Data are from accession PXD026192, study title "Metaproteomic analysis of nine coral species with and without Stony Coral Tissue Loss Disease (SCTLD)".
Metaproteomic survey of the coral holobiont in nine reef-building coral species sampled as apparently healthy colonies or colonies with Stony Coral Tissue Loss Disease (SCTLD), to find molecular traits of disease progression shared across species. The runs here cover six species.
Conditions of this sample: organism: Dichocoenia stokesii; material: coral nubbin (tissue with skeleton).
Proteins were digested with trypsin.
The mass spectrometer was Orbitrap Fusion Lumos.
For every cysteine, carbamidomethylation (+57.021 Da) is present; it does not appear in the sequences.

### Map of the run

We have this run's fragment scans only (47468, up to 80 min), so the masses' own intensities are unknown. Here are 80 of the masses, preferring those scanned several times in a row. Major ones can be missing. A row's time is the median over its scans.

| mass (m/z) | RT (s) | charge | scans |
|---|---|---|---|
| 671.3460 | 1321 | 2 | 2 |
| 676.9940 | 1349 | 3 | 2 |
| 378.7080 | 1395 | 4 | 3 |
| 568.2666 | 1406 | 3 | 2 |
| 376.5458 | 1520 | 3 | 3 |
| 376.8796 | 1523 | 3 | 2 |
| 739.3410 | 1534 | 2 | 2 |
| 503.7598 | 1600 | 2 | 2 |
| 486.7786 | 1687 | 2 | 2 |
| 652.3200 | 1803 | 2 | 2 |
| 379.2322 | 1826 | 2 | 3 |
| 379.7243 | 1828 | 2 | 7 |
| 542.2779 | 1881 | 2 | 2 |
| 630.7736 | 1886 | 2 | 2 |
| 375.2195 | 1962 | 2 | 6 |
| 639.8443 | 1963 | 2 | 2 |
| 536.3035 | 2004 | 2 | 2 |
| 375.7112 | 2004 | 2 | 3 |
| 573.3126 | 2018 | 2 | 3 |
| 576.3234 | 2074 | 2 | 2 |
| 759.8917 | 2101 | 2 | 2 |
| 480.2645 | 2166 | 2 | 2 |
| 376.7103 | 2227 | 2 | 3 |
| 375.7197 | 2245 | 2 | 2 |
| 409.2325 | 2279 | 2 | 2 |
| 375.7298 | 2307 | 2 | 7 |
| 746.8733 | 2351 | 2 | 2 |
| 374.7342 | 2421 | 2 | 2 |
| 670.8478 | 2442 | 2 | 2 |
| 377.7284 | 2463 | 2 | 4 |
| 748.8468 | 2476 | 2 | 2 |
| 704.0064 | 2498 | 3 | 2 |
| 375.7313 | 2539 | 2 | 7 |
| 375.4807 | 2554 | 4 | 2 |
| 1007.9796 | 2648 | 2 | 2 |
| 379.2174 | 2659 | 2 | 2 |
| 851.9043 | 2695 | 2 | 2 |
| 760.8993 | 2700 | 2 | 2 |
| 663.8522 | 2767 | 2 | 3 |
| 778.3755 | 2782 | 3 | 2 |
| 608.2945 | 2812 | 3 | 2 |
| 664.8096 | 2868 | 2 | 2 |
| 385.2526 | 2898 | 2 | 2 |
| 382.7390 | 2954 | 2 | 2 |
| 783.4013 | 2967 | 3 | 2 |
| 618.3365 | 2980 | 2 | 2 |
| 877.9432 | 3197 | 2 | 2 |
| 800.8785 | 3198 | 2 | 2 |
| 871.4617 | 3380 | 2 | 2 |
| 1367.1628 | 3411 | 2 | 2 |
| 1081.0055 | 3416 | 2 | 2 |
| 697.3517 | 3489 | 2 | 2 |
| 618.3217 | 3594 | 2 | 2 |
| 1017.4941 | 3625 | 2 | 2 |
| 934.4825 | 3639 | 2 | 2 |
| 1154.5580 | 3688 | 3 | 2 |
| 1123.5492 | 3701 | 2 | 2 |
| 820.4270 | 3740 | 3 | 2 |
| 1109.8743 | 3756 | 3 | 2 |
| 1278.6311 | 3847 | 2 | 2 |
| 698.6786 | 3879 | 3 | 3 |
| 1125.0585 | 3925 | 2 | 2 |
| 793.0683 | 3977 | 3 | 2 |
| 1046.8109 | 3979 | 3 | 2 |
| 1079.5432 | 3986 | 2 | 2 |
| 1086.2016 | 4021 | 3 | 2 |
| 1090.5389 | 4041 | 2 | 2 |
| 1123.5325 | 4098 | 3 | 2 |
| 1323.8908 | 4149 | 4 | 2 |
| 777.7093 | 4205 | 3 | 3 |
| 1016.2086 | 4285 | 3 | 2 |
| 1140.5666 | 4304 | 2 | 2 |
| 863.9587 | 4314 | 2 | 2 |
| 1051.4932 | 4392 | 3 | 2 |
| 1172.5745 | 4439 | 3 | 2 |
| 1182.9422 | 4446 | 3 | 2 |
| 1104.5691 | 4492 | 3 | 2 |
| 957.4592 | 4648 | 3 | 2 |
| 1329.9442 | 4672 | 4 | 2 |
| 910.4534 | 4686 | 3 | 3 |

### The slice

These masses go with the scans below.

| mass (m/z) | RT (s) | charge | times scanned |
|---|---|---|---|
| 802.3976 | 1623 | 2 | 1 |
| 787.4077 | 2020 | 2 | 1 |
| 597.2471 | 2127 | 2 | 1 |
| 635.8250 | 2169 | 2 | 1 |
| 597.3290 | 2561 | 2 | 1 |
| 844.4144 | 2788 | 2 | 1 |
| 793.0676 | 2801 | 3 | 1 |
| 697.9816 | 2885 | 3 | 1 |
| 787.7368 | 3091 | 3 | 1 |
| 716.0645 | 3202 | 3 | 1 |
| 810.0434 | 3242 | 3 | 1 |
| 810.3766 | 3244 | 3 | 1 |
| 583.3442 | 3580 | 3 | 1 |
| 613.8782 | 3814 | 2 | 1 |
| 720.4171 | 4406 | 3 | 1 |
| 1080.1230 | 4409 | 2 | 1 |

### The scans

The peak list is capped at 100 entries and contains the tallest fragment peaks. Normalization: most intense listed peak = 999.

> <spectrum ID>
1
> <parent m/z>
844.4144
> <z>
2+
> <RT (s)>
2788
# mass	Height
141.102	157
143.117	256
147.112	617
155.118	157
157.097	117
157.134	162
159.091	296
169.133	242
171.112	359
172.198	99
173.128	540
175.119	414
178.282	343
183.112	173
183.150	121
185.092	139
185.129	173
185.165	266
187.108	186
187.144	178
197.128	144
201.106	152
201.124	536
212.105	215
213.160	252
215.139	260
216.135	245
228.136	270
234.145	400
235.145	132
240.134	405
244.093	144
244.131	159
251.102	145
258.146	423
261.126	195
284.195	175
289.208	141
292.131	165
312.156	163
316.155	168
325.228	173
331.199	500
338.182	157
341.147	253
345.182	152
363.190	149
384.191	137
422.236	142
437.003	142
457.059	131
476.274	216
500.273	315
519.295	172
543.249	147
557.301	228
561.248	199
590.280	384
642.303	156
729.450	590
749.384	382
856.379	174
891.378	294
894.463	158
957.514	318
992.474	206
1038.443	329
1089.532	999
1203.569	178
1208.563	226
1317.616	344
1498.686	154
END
Candidate: GLSINNPNESWLESK, probability 90%
Assignments:
  143.117 a2
  147.112 y1
  159.091 imm(W)
  171.112 b2
  216.135 y2-H2O
  234.145 y2
  240.134 b3-H2O
  258.146 b3
  341.147 int PNE
  345.182 y3-H2O
  363.190 y3
  476.274 y4
  749.384 y6
  992.474 y8
  1089.532 y9
  1203.569 y10
  1317.616 y11

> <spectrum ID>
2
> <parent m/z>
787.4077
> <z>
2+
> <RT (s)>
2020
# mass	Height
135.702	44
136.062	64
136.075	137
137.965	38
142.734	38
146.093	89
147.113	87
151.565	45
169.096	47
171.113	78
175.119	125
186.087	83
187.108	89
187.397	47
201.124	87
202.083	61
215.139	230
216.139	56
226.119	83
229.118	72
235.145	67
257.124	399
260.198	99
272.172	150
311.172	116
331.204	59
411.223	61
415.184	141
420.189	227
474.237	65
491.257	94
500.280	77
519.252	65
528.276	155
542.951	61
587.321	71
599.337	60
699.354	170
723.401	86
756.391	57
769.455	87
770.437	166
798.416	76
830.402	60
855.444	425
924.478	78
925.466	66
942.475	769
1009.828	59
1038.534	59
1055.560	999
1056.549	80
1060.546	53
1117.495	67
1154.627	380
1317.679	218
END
Candidate: AGQYVLSGVQNGQPR, probability 99%
Assignments:
  136.075 imm(Y)
  175.119 y1
  186.087 int GQ
  201.124 int LS
  226.119 int QP
  257.124 b3
  272.172 y2
  420.189 b4
  491.257 a5
  519.252 b5
  699.354 y6
  798.416 y7
  855.444 y8
  942.475 y9
  1038.534 y10-NH3
  1055.560 y10
  1154.627 y11
  1317.679 y12

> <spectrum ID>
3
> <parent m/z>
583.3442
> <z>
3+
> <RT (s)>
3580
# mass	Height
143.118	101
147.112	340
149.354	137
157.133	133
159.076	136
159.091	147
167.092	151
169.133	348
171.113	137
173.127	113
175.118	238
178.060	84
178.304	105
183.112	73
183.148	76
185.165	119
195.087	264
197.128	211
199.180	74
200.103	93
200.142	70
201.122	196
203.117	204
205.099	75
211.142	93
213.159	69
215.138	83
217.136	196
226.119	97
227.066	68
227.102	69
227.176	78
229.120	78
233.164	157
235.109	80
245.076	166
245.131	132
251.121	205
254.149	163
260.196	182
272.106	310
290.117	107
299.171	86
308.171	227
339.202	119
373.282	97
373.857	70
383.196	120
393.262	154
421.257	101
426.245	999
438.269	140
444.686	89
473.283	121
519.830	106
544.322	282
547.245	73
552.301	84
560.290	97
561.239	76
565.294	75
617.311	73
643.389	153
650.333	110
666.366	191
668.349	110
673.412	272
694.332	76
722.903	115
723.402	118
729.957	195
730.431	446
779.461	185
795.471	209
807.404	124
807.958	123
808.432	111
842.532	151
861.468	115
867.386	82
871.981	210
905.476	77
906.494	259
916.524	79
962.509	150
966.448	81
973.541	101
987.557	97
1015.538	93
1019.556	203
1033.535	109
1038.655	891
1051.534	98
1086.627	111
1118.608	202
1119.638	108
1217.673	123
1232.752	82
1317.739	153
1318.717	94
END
Candidate: GTMLLGHPVADLAVILK, probability 99%
Assignments:
  147.112 y1
  159.076 b2
  260.196 y2
  272.106 b3-H2O
  290.117 b3
  308.171 int LGH
  373.282 y3
  421.257 int LLGH
  519.830 y10^2
  673.412 y13^2
  729.957 y14^2
  795.471 y15^2
  842.532 y8
  906.494 b9
  1038.655 y10

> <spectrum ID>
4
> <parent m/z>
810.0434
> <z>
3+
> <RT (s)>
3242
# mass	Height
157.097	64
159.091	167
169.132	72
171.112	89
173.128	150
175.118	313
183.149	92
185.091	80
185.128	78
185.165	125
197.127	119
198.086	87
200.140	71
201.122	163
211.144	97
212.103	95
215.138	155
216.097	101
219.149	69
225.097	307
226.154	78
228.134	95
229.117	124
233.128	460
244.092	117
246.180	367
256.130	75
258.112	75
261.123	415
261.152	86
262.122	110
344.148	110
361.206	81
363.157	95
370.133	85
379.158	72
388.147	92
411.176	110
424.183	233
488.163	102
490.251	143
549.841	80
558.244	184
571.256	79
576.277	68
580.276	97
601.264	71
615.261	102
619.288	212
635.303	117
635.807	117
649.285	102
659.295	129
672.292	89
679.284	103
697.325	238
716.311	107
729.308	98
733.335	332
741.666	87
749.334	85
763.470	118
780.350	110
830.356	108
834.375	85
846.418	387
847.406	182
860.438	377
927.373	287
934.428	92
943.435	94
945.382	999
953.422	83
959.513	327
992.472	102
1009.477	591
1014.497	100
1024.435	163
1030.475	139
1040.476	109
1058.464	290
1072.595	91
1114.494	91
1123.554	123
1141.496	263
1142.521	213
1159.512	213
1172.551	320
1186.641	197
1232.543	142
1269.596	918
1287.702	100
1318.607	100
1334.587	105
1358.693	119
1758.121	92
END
Candidate: HSWFGGGTDLTPYYLDQEDVK, probability 99%
Assignments:
  159.091 imm(W)
  197.127 int LT-H2O
  198.086 int GGT-H2O
  201.122 int DL-CO
  215.138 int LT
  216.097 int GGT
  225.097 b2
  229.117 int DL
  233.128 int PY-CO
  244.092 int DQ
  246.180 y2
  261.123 int PY
  361.206 y3
  411.176 b3
  424.183 int PYY
  488.163 int DQED
  490.251 y4
  558.244 b4
  571.256 b11-H2O^2
  615.261 b5
  635.303 y10^2
  635.807 y10^2 iso1
  672.292 b6
  716.311 y6-NH3
  729.308 b7
  733.335 y6
  780.350 int PYYLDQ
  830.356 b8
  846.418 y7
  927.373 b9-H2O
  945.382 b9
  1009.477 y8
  1030.475 a10
  1058.464 b10
  1141.496 b20^2
  1159.512 b11
  1172.551 y9
  1269.596 y10

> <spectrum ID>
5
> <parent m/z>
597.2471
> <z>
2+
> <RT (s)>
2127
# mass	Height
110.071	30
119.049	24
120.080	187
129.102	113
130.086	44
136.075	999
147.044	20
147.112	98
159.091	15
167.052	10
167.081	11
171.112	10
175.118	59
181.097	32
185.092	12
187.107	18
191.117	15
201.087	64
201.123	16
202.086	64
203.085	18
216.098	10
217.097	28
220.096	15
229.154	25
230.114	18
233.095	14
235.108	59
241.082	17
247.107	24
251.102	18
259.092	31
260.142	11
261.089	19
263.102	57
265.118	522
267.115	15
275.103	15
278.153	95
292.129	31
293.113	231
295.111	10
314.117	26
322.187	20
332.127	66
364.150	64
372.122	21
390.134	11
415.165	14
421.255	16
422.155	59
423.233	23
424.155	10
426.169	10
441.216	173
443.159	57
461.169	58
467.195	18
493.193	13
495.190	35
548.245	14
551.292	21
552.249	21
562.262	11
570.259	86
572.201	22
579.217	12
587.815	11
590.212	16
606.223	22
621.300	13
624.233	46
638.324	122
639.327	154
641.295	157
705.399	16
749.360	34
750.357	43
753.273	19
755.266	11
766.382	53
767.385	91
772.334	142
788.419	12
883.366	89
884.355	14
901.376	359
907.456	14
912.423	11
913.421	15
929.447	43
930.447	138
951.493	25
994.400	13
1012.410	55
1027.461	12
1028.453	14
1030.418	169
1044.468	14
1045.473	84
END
Candidate: YEEMAEFM[Oxidation]K, probability 99%
Assignments:
  120.080 imm(F)
  129.102 y1-H2O
  130.086 y1-NH3
  136.075 imm(Y)
  147.112 y1
  201.087 int AE
  203.085 int MA
  233.095 int EM-CO
  241.082 int EE-H2O
  259.092 int EE
  261.089 int EM
  265.118 a2
  267.115 int FM[Oxidation]-CO
  275.103 b2-H2O
  293.113 b2
  295.111 int FM[Oxidation]
  314.117 int EMA-H2O
  332.127 int EMA
  372.122 int EEM-H2O
  390.134 int EEM
  422.155 b3
  424.155 int EFM[Oxidation]
  441.216 y3
  461.169 int EEMA
  495.190 int AEFM[Oxidation]
  552.249 y4-H2O
  570.259 y4
  606.223 b5-H2O
  624.233 b5
  641.295 y5
  753.273 b6
  772.334 y6
  883.366 y7-H2O
  884.355 y7-NH3
  901.376 y7
  1012.410 y8-H2O
  1030.418 y8

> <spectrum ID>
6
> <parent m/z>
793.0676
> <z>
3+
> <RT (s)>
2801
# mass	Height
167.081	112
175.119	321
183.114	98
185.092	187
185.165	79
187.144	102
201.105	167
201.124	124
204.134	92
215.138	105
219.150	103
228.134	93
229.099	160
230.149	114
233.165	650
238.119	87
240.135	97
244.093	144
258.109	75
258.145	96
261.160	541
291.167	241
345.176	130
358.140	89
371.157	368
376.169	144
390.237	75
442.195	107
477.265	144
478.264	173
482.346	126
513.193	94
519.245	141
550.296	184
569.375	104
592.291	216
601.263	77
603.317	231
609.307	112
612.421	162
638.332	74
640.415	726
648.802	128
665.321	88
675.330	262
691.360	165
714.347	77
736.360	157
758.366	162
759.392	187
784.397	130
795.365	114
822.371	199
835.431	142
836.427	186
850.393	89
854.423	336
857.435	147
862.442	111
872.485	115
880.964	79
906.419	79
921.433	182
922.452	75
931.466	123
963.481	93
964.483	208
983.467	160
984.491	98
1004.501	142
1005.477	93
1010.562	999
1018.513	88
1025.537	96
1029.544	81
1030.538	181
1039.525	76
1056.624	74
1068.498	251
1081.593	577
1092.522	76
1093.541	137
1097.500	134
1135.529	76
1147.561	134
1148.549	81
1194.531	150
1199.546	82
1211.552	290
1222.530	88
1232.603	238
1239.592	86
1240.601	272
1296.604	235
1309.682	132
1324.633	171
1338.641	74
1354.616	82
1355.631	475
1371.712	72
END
Candidate: RVIISAPSADAPMFVM[Oxidation]GVNED[Methyl]K, probability 80% or RVIISAPSADAPMFVM[Oxidation]GVNE[Methyl]DK, probability 5%
Assignments for the leading candidate:
  233.165 b4-NH3^2
  258.109 int ADA
  258.145 y2-H2O
  371.157 int PSAD
  376.169 int PMF
  442.195 int PSADA
  482.346 b4
  519.245 y4
  569.375 b5
  612.421 a6
  640.415 b6
  648.802 y11^2
  675.330 y6
  758.366 y7-CH4SO
  822.371 y7
  857.435 y8-CH4SO
  921.433 y8
  1004.501 y9-CH4SO
  1010.562 b10
  1068.498 y9
  1081.593 b11
  1199.546 y10
  1232.603 y11-CH4SO
  1296.604 y11
  1309.682 b13

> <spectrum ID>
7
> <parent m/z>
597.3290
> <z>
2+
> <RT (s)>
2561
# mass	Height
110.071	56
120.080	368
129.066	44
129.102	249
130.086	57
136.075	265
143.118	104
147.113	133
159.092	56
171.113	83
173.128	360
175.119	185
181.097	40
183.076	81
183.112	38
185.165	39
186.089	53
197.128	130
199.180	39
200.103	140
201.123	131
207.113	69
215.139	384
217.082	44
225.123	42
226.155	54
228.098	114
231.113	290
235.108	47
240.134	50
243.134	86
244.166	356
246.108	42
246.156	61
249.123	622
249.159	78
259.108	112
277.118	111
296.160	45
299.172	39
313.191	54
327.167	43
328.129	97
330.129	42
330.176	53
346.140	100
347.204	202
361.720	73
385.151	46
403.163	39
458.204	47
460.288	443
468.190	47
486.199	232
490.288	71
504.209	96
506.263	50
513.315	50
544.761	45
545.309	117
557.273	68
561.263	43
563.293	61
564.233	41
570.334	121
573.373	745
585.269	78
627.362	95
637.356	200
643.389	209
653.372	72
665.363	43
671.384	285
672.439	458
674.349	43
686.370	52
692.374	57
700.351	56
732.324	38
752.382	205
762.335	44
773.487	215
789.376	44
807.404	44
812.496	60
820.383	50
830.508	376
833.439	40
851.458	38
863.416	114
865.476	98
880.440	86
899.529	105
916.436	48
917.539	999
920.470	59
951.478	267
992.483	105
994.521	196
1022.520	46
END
Candidate: EFSGTVILTAR, probability 99%
Assignments:
  120.080 imm(F)
  173.128 int TV-CO
  175.119 y1
  183.112 int TV-H2O
  197.128 int LT-H2O
  201.123 int TV
  207.113 int FS-CO
  215.139 int LT
  228.098 int SGT-H2O
  235.108 int FS
  246.108 int SGT
  246.156 y2
  249.123 a2
  259.108 b2-H2O
  277.118 b2
  330.176 y3-NH3
  346.140 b3-H2O
  347.204 y3
  403.163 b4-H2O
  460.288 y4
  504.209 b5-H2O
  573.373 y5
  672.439 y6
  773.487 y7
  812.496 y8-H2O
  830.508 y8
  899.529 y9-H2O
  917.539 y9

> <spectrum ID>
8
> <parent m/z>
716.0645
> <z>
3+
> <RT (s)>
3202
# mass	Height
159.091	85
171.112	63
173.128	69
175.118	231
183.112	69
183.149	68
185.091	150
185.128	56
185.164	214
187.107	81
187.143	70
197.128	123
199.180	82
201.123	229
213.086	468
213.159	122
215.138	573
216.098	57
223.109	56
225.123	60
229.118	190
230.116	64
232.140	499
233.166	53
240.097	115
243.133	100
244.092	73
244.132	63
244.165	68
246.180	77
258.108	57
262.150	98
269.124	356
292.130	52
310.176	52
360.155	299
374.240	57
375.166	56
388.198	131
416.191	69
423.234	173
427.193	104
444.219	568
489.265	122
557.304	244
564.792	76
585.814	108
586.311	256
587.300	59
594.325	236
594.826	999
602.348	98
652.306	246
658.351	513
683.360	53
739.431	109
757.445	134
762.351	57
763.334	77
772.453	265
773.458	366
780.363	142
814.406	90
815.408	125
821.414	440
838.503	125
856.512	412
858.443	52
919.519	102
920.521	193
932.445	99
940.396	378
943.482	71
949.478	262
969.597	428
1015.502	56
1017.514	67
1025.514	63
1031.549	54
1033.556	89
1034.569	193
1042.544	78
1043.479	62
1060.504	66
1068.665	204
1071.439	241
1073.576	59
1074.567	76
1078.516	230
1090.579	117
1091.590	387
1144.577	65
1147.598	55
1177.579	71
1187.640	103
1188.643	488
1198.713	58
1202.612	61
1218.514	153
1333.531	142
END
Candidate: KLALETTVLVEQYTLPDGR, probability 99%
Assignments:
  175.118 y1
  232.140 y2
  427.193 y4-NH3
  444.219 y4
  557.304 y5
  658.351 y6
  739.431 b7-H2O
  757.445 b7
  821.414 y7
  838.503 b8-H2O
  856.512 b8
  932.445 y8-NH3
  949.478 y8
  969.597 b9
  1060.504 y9-H2O
  1068.665 b10
  1078.516 y9
  1177.579 y10

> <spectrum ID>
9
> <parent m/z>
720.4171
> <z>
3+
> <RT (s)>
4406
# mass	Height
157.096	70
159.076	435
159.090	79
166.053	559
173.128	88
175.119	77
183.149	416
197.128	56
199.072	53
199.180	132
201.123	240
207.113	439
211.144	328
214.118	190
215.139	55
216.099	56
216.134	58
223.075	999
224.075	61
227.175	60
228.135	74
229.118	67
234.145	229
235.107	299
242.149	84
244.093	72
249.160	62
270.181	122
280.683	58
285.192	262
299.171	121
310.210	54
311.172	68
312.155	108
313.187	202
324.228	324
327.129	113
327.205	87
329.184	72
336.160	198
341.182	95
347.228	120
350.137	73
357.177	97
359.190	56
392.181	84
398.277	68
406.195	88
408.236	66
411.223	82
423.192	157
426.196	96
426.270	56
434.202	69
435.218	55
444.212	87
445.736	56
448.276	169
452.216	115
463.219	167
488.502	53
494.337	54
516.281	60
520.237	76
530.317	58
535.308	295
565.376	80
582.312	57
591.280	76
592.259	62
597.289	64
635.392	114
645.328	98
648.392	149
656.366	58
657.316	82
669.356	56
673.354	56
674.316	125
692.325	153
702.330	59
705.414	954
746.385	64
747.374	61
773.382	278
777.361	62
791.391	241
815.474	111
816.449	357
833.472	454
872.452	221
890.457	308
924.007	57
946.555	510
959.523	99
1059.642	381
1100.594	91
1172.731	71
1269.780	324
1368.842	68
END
Candidate: AYLDQTVVPILLQGLSTLSK, probability 99%
Assignments:
  173.128 int TV-CO
  183.149 int PI-CO
  197.128 int VP
  199.180 int IL-CO
  201.123 int TV
  207.113 a2
  211.144 int PI
  215.139 int TL
  216.099 int DQ-CO
  216.134 y2-H2O
  227.175 int IL
  229.118 int LD
  234.145 y2
  235.107 b2
  242.149 int LQ
  244.093 int DQ
  299.171 int LQG
  310.210 int VPI
  311.172 int QTV-H2O
  324.228 int PIL
  329.184 int QTV
  347.228 y3
  357.177 int LDQ
  359.190 int GLST
  392.181 int YLD
  408.236 y8-H2O^2
  444.212 int DQTV
  448.276 y4
  463.219 b4
  520.237 int YLDQ
  535.308 y5
  591.280 b5
  635.392 y12^2
  648.392 y6
  674.316 b6-H2O
  692.325 b6
  705.414 y7
  773.382 b7-H2O
  791.391 b7
  816.449 y8-NH3
  833.472 y8
  872.452 b8-H2O
  890.457 b8
  946.555 y9
  1059.642 y10
  1100.594 b10
  1172.731 y11
  1269.780 y12
  1368.842 y13

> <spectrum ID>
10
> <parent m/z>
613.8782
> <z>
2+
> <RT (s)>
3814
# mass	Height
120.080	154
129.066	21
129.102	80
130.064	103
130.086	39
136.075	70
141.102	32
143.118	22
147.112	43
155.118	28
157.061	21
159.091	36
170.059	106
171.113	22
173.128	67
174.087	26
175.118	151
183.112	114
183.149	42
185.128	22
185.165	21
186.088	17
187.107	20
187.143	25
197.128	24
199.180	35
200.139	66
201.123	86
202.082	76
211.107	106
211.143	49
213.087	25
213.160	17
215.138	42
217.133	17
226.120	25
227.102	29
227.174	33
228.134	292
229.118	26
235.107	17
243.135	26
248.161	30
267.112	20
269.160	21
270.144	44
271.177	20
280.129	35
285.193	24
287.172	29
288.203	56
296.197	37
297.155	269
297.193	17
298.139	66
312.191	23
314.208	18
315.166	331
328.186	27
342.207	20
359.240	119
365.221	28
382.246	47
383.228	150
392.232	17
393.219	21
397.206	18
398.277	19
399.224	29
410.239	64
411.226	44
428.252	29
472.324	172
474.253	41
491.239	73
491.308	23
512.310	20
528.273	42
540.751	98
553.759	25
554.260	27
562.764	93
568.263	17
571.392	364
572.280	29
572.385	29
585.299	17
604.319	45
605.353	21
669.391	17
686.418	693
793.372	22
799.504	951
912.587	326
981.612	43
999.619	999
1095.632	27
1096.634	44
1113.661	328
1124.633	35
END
Candidate: INSLLDVLAIR, probability 99%
Assignments:
  173.128 int SL-CO
  174.087 int NS-CO
  175.118 y1
  183.112 int SL-H2O
  185.128 int LA
  185.165 int VL-CO
  199.180 int LL-CO
  200.139 a2
  201.123 int SL
  202.082 int NS
  211.107 b2-NH3
  213.160 int VL
  227.174 int LL
  228.134 b2
  229.118 int LD
  271.177 y2-NH3
  287.172 a3
  288.203 y2
  296.197 int SLL-H2O
  297.155 b3-H2O
  298.139 b3-NH3
  314.208 int SLL
  315.166 b3
  328.186 int LDV
  359.240 y3
  399.224 int DVLA
  410.239 b4-H2O
  411.226 b4-NH3
  428.252 b4
  472.324 y4
  491.308 y9-H2O^2
  571.392 y5
  669.391 y6-NH3
  686.418 y6
  799.504 y7
  912.587 y8
  981.612 y9-H2O
  999.619 y9
  1096.634 y10-NH3
  1113.661 y10

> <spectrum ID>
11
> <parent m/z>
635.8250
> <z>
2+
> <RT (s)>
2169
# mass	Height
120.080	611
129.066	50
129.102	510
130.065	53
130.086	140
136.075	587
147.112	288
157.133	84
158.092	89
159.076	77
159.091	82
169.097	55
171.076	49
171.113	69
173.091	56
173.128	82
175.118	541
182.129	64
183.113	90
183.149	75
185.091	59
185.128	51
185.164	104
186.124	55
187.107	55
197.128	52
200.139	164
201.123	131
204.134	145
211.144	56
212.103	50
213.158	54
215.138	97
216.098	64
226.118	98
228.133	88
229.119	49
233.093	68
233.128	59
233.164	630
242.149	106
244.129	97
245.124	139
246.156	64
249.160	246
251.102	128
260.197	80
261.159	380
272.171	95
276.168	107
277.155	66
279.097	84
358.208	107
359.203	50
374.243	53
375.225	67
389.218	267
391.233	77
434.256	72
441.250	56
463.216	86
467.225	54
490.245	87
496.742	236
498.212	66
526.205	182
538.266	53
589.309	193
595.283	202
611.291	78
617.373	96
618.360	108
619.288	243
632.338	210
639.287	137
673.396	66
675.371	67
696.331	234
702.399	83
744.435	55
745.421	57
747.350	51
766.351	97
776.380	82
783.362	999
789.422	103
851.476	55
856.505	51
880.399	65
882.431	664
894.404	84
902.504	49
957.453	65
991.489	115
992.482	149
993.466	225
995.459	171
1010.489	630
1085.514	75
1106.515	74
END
Candidate: FIQVSTGAYER, probability 99%
Assignments:
  120.080 imm(F)
  129.066 int GA
  136.075 imm(Y)
  158.092 y1-NH3
  159.076 int TG
  169.097 int VS-H2O
  175.118 y1
  187.107 int VS
  200.139 int QV-CO
  228.133 int QV
  233.164 a2
  242.149 int IQ
  261.159 b2
  389.218 b3
  467.225 y3
  496.742 y9-H2O^2
  538.266 y4
  595.283 y5
  696.331 y6
  783.362 y7
  882.431 y8
  992.482 y9-H2O
  993.466 y9-NH3
  1010.489 y9

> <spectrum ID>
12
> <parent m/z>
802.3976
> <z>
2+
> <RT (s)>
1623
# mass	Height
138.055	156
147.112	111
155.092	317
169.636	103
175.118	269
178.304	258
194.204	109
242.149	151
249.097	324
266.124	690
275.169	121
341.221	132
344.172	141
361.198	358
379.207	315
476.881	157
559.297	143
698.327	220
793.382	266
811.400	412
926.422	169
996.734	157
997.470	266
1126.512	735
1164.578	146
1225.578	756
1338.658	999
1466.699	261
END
Candidate: HQLVEADIAAHEDR, probability 99%
Assignments:
  175.118 y1
  242.149 int QL
  249.097 b2-NH3
  266.124 b2
  361.198 b3-H2O
  379.207 b3
  698.327 y6
  793.382 b7
  811.400 y7
  926.422 y8
  997.470 y9
  1126.512 y10
  1225.578 y11
  1338.658 y12
  1466.699 y13

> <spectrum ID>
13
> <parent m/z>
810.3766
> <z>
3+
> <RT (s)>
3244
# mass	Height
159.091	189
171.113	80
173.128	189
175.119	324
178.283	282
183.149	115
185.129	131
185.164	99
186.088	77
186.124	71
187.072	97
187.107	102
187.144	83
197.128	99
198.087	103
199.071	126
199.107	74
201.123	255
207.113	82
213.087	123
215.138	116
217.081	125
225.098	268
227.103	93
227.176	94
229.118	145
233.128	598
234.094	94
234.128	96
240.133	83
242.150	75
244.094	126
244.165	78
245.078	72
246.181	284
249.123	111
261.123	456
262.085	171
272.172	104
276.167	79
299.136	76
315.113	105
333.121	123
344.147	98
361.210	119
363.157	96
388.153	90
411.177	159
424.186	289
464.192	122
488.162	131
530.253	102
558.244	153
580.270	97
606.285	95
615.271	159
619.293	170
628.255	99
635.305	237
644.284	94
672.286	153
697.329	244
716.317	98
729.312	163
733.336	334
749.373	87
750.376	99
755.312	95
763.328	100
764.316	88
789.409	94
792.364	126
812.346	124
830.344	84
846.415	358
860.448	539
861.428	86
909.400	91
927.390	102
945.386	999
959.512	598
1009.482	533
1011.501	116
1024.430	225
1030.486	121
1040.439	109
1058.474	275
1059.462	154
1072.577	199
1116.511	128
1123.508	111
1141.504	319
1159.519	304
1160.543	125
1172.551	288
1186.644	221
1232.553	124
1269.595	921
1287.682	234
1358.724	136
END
Candidate: HSWFGGGTDLTPYYLDQEDVK picked at isotope +1, probability 99%
Assignments:
  159.091 imm(W)
  225.098 b2
  246.181 y2
  299.136 b5-H2O^2
  344.147 int EDV
  361.210 y3
  411.177 b3
  424.186 int PYY
  464.192 b9-H2O^2
  488.162 int DQED
  530.253 a4
  558.244 b4
  580.270 b11^2
  615.271 b5
  635.305 y10^2
  672.286 b6
  716.317 y6-NH3
  729.312 b7
  733.336 y6
  812.346 b8-H2O
  830.344 b8
  846.415 y7
  927.390 b9-H2O
  945.386 b9
  1009.482 y8
  1040.439 b10-H2O
  1058.474 b10
  1141.504 b20^2
  1159.519 b11
  1172.551 y9
  1269.595 y10

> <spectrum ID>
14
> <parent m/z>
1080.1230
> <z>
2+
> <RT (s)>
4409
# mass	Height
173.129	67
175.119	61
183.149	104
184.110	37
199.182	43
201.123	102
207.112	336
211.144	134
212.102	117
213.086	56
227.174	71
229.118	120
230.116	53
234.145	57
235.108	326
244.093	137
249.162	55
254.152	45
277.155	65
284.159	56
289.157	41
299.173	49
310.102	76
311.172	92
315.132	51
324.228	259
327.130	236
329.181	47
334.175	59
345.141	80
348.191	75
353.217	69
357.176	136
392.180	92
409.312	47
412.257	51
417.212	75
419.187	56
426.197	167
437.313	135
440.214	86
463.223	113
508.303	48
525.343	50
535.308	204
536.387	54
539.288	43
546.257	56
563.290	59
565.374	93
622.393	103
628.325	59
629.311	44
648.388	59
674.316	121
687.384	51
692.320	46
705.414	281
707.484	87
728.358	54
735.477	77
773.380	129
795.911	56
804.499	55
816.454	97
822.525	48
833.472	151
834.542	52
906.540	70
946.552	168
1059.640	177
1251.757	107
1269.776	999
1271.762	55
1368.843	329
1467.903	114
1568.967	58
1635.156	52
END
Same neutral mass as scan 9, at another charge and at about the same time. Recurring here: that scan's y5, y6, y7, y8, y9, y10, y12 and y13.
Candidate: AYLDQTVVPILLQGLSTLSK, probability 99%
Assignments:
  173.129 int TV-CO
  183.149 int PI-CO
  199.182 int IL-CO
  201.123 int TV
  207.112 a2
  211.144 int PI
  212.102 int QT-H2O
  227.174 int IL
  229.118 int LD
  230.116 int QT
  234.145 y2
  235.108 b2
  244.093 int DQ
  249.162 int YL-CO
  277.155 int YL
  299.173 int LQG
  311.172 int QTV-H2O
  324.228 int PIL
  327.130 int DQT-H2O
  329.181 int QTV
  345.141 int DQT
  348.191 b3
  357.176 int LDQ
  392.180 int YLD
  412.257 int LLQG
  437.313 int PILL
  463.223 b4
  535.308 y5
  565.374 int PILLQ
  622.393 int PILLQG
  648.388 y6
  674.316 b6-H2O
  692.320 b6
  705.414 y7
  773.380 b7-H2O
  816.454 y8-NH3
  833.472 y8
  906.540 y17^2
  946.552 y9
  1059.640 y10
  1251.757 y12-H2O
  1269.776 y12
  1368.843 y13
  1467.903 y14
  1568.967 y15

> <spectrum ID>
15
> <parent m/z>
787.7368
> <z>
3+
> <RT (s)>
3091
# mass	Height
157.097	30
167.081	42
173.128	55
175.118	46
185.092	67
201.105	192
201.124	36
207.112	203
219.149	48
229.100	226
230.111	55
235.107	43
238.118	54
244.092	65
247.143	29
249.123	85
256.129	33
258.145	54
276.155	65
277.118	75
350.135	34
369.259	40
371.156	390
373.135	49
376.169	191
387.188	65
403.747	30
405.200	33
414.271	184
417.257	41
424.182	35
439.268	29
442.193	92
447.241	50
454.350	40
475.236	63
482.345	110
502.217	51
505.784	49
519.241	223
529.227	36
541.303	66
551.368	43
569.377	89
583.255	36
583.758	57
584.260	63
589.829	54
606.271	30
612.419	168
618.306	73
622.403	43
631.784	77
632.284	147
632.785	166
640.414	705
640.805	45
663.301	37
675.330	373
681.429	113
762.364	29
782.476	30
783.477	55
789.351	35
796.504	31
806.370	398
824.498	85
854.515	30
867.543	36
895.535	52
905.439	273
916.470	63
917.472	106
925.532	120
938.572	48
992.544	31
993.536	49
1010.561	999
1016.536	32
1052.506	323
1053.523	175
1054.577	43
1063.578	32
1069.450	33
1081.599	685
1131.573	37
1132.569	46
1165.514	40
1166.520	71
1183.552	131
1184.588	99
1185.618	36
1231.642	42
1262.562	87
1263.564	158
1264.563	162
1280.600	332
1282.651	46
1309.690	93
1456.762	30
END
Candidate: not identified

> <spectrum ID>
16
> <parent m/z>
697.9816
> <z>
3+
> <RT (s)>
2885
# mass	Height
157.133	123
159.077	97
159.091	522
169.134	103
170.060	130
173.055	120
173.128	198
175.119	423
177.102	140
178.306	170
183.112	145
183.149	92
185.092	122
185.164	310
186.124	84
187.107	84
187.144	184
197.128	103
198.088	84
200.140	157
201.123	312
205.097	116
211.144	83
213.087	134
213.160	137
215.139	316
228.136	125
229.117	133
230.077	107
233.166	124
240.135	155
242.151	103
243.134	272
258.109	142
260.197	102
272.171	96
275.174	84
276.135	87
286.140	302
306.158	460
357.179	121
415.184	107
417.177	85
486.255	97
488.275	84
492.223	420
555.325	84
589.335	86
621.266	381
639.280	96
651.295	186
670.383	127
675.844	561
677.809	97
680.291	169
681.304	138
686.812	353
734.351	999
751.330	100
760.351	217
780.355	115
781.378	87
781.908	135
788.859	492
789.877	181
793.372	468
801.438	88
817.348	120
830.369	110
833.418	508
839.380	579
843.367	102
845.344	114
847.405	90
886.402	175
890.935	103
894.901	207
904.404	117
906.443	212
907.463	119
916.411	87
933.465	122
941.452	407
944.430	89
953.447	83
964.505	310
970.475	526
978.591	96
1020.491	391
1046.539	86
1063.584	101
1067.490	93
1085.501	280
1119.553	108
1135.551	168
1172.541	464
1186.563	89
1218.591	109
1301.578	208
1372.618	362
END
Candidate: GDLETGFAESDHVLEGEMR, probability 99%
Assignments:
  159.077 int TG
  173.055 b2
  175.119 y1
  177.102 int GF-CO
  185.164 int VL-CO
  201.123 int DL-CO
  205.097 int GF
  213.160 int VL
  215.139 int LE-CO
  229.117 int DL
  243.134 int LE
  276.135 int GFA
  286.140 b3
  306.158 y2
  415.184 b4
  492.223 y4
  621.266 y5
  651.295 y11^2
  677.809 y12-H2O^2
  686.812 y12^2
  734.351 y6
  751.330 y13-H2O^2
  760.351 y13^2
  788.859 y14^2
  830.369 y15-H2O^2
  833.418 y7
  839.380 y15^2
  894.901 y16-H2O^2
  953.447 y8-NH3
  970.475 y8
  1067.490 y9-H2O
  1085.501 y9
  1172.541 y10
  1301.578 y11
  1372.618 y12

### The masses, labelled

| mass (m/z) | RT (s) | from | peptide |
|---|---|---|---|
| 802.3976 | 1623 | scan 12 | HQLVEADIAAHEDR |
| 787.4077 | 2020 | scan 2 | AGQYVLSGVQNGQPR |
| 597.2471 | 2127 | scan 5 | YEEMAEFM[Oxidation]K |
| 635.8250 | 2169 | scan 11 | FIQVSTGAYER |
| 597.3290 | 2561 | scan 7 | EFSGTVILTAR |
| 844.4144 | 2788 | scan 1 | GLSINNPNESWLESK |
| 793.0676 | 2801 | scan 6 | RVIISAPSADAPMFVM[Oxidation]GVNED[Methyl]K (site uncertain) |
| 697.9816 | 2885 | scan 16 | GDLETGFAESDHVLEGEMR |
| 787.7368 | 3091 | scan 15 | unknown |
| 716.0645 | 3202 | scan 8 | KLALETTVLVEQYTLPDGR |
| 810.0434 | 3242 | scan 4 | HSWFGGGTDLTPYYLDQEDVK |
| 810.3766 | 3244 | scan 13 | HSWFGGGTDLTPYYLDQEDVK picked at isotope +1 |
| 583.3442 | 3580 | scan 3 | GTMLLGHPVADLAVILK |
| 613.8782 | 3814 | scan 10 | INSLLDVLAIR |
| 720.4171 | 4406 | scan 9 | AYLDQTVVPILLQGLSTLSK |
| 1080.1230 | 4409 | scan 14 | AYLDQTVVPILLQGLSTLSK |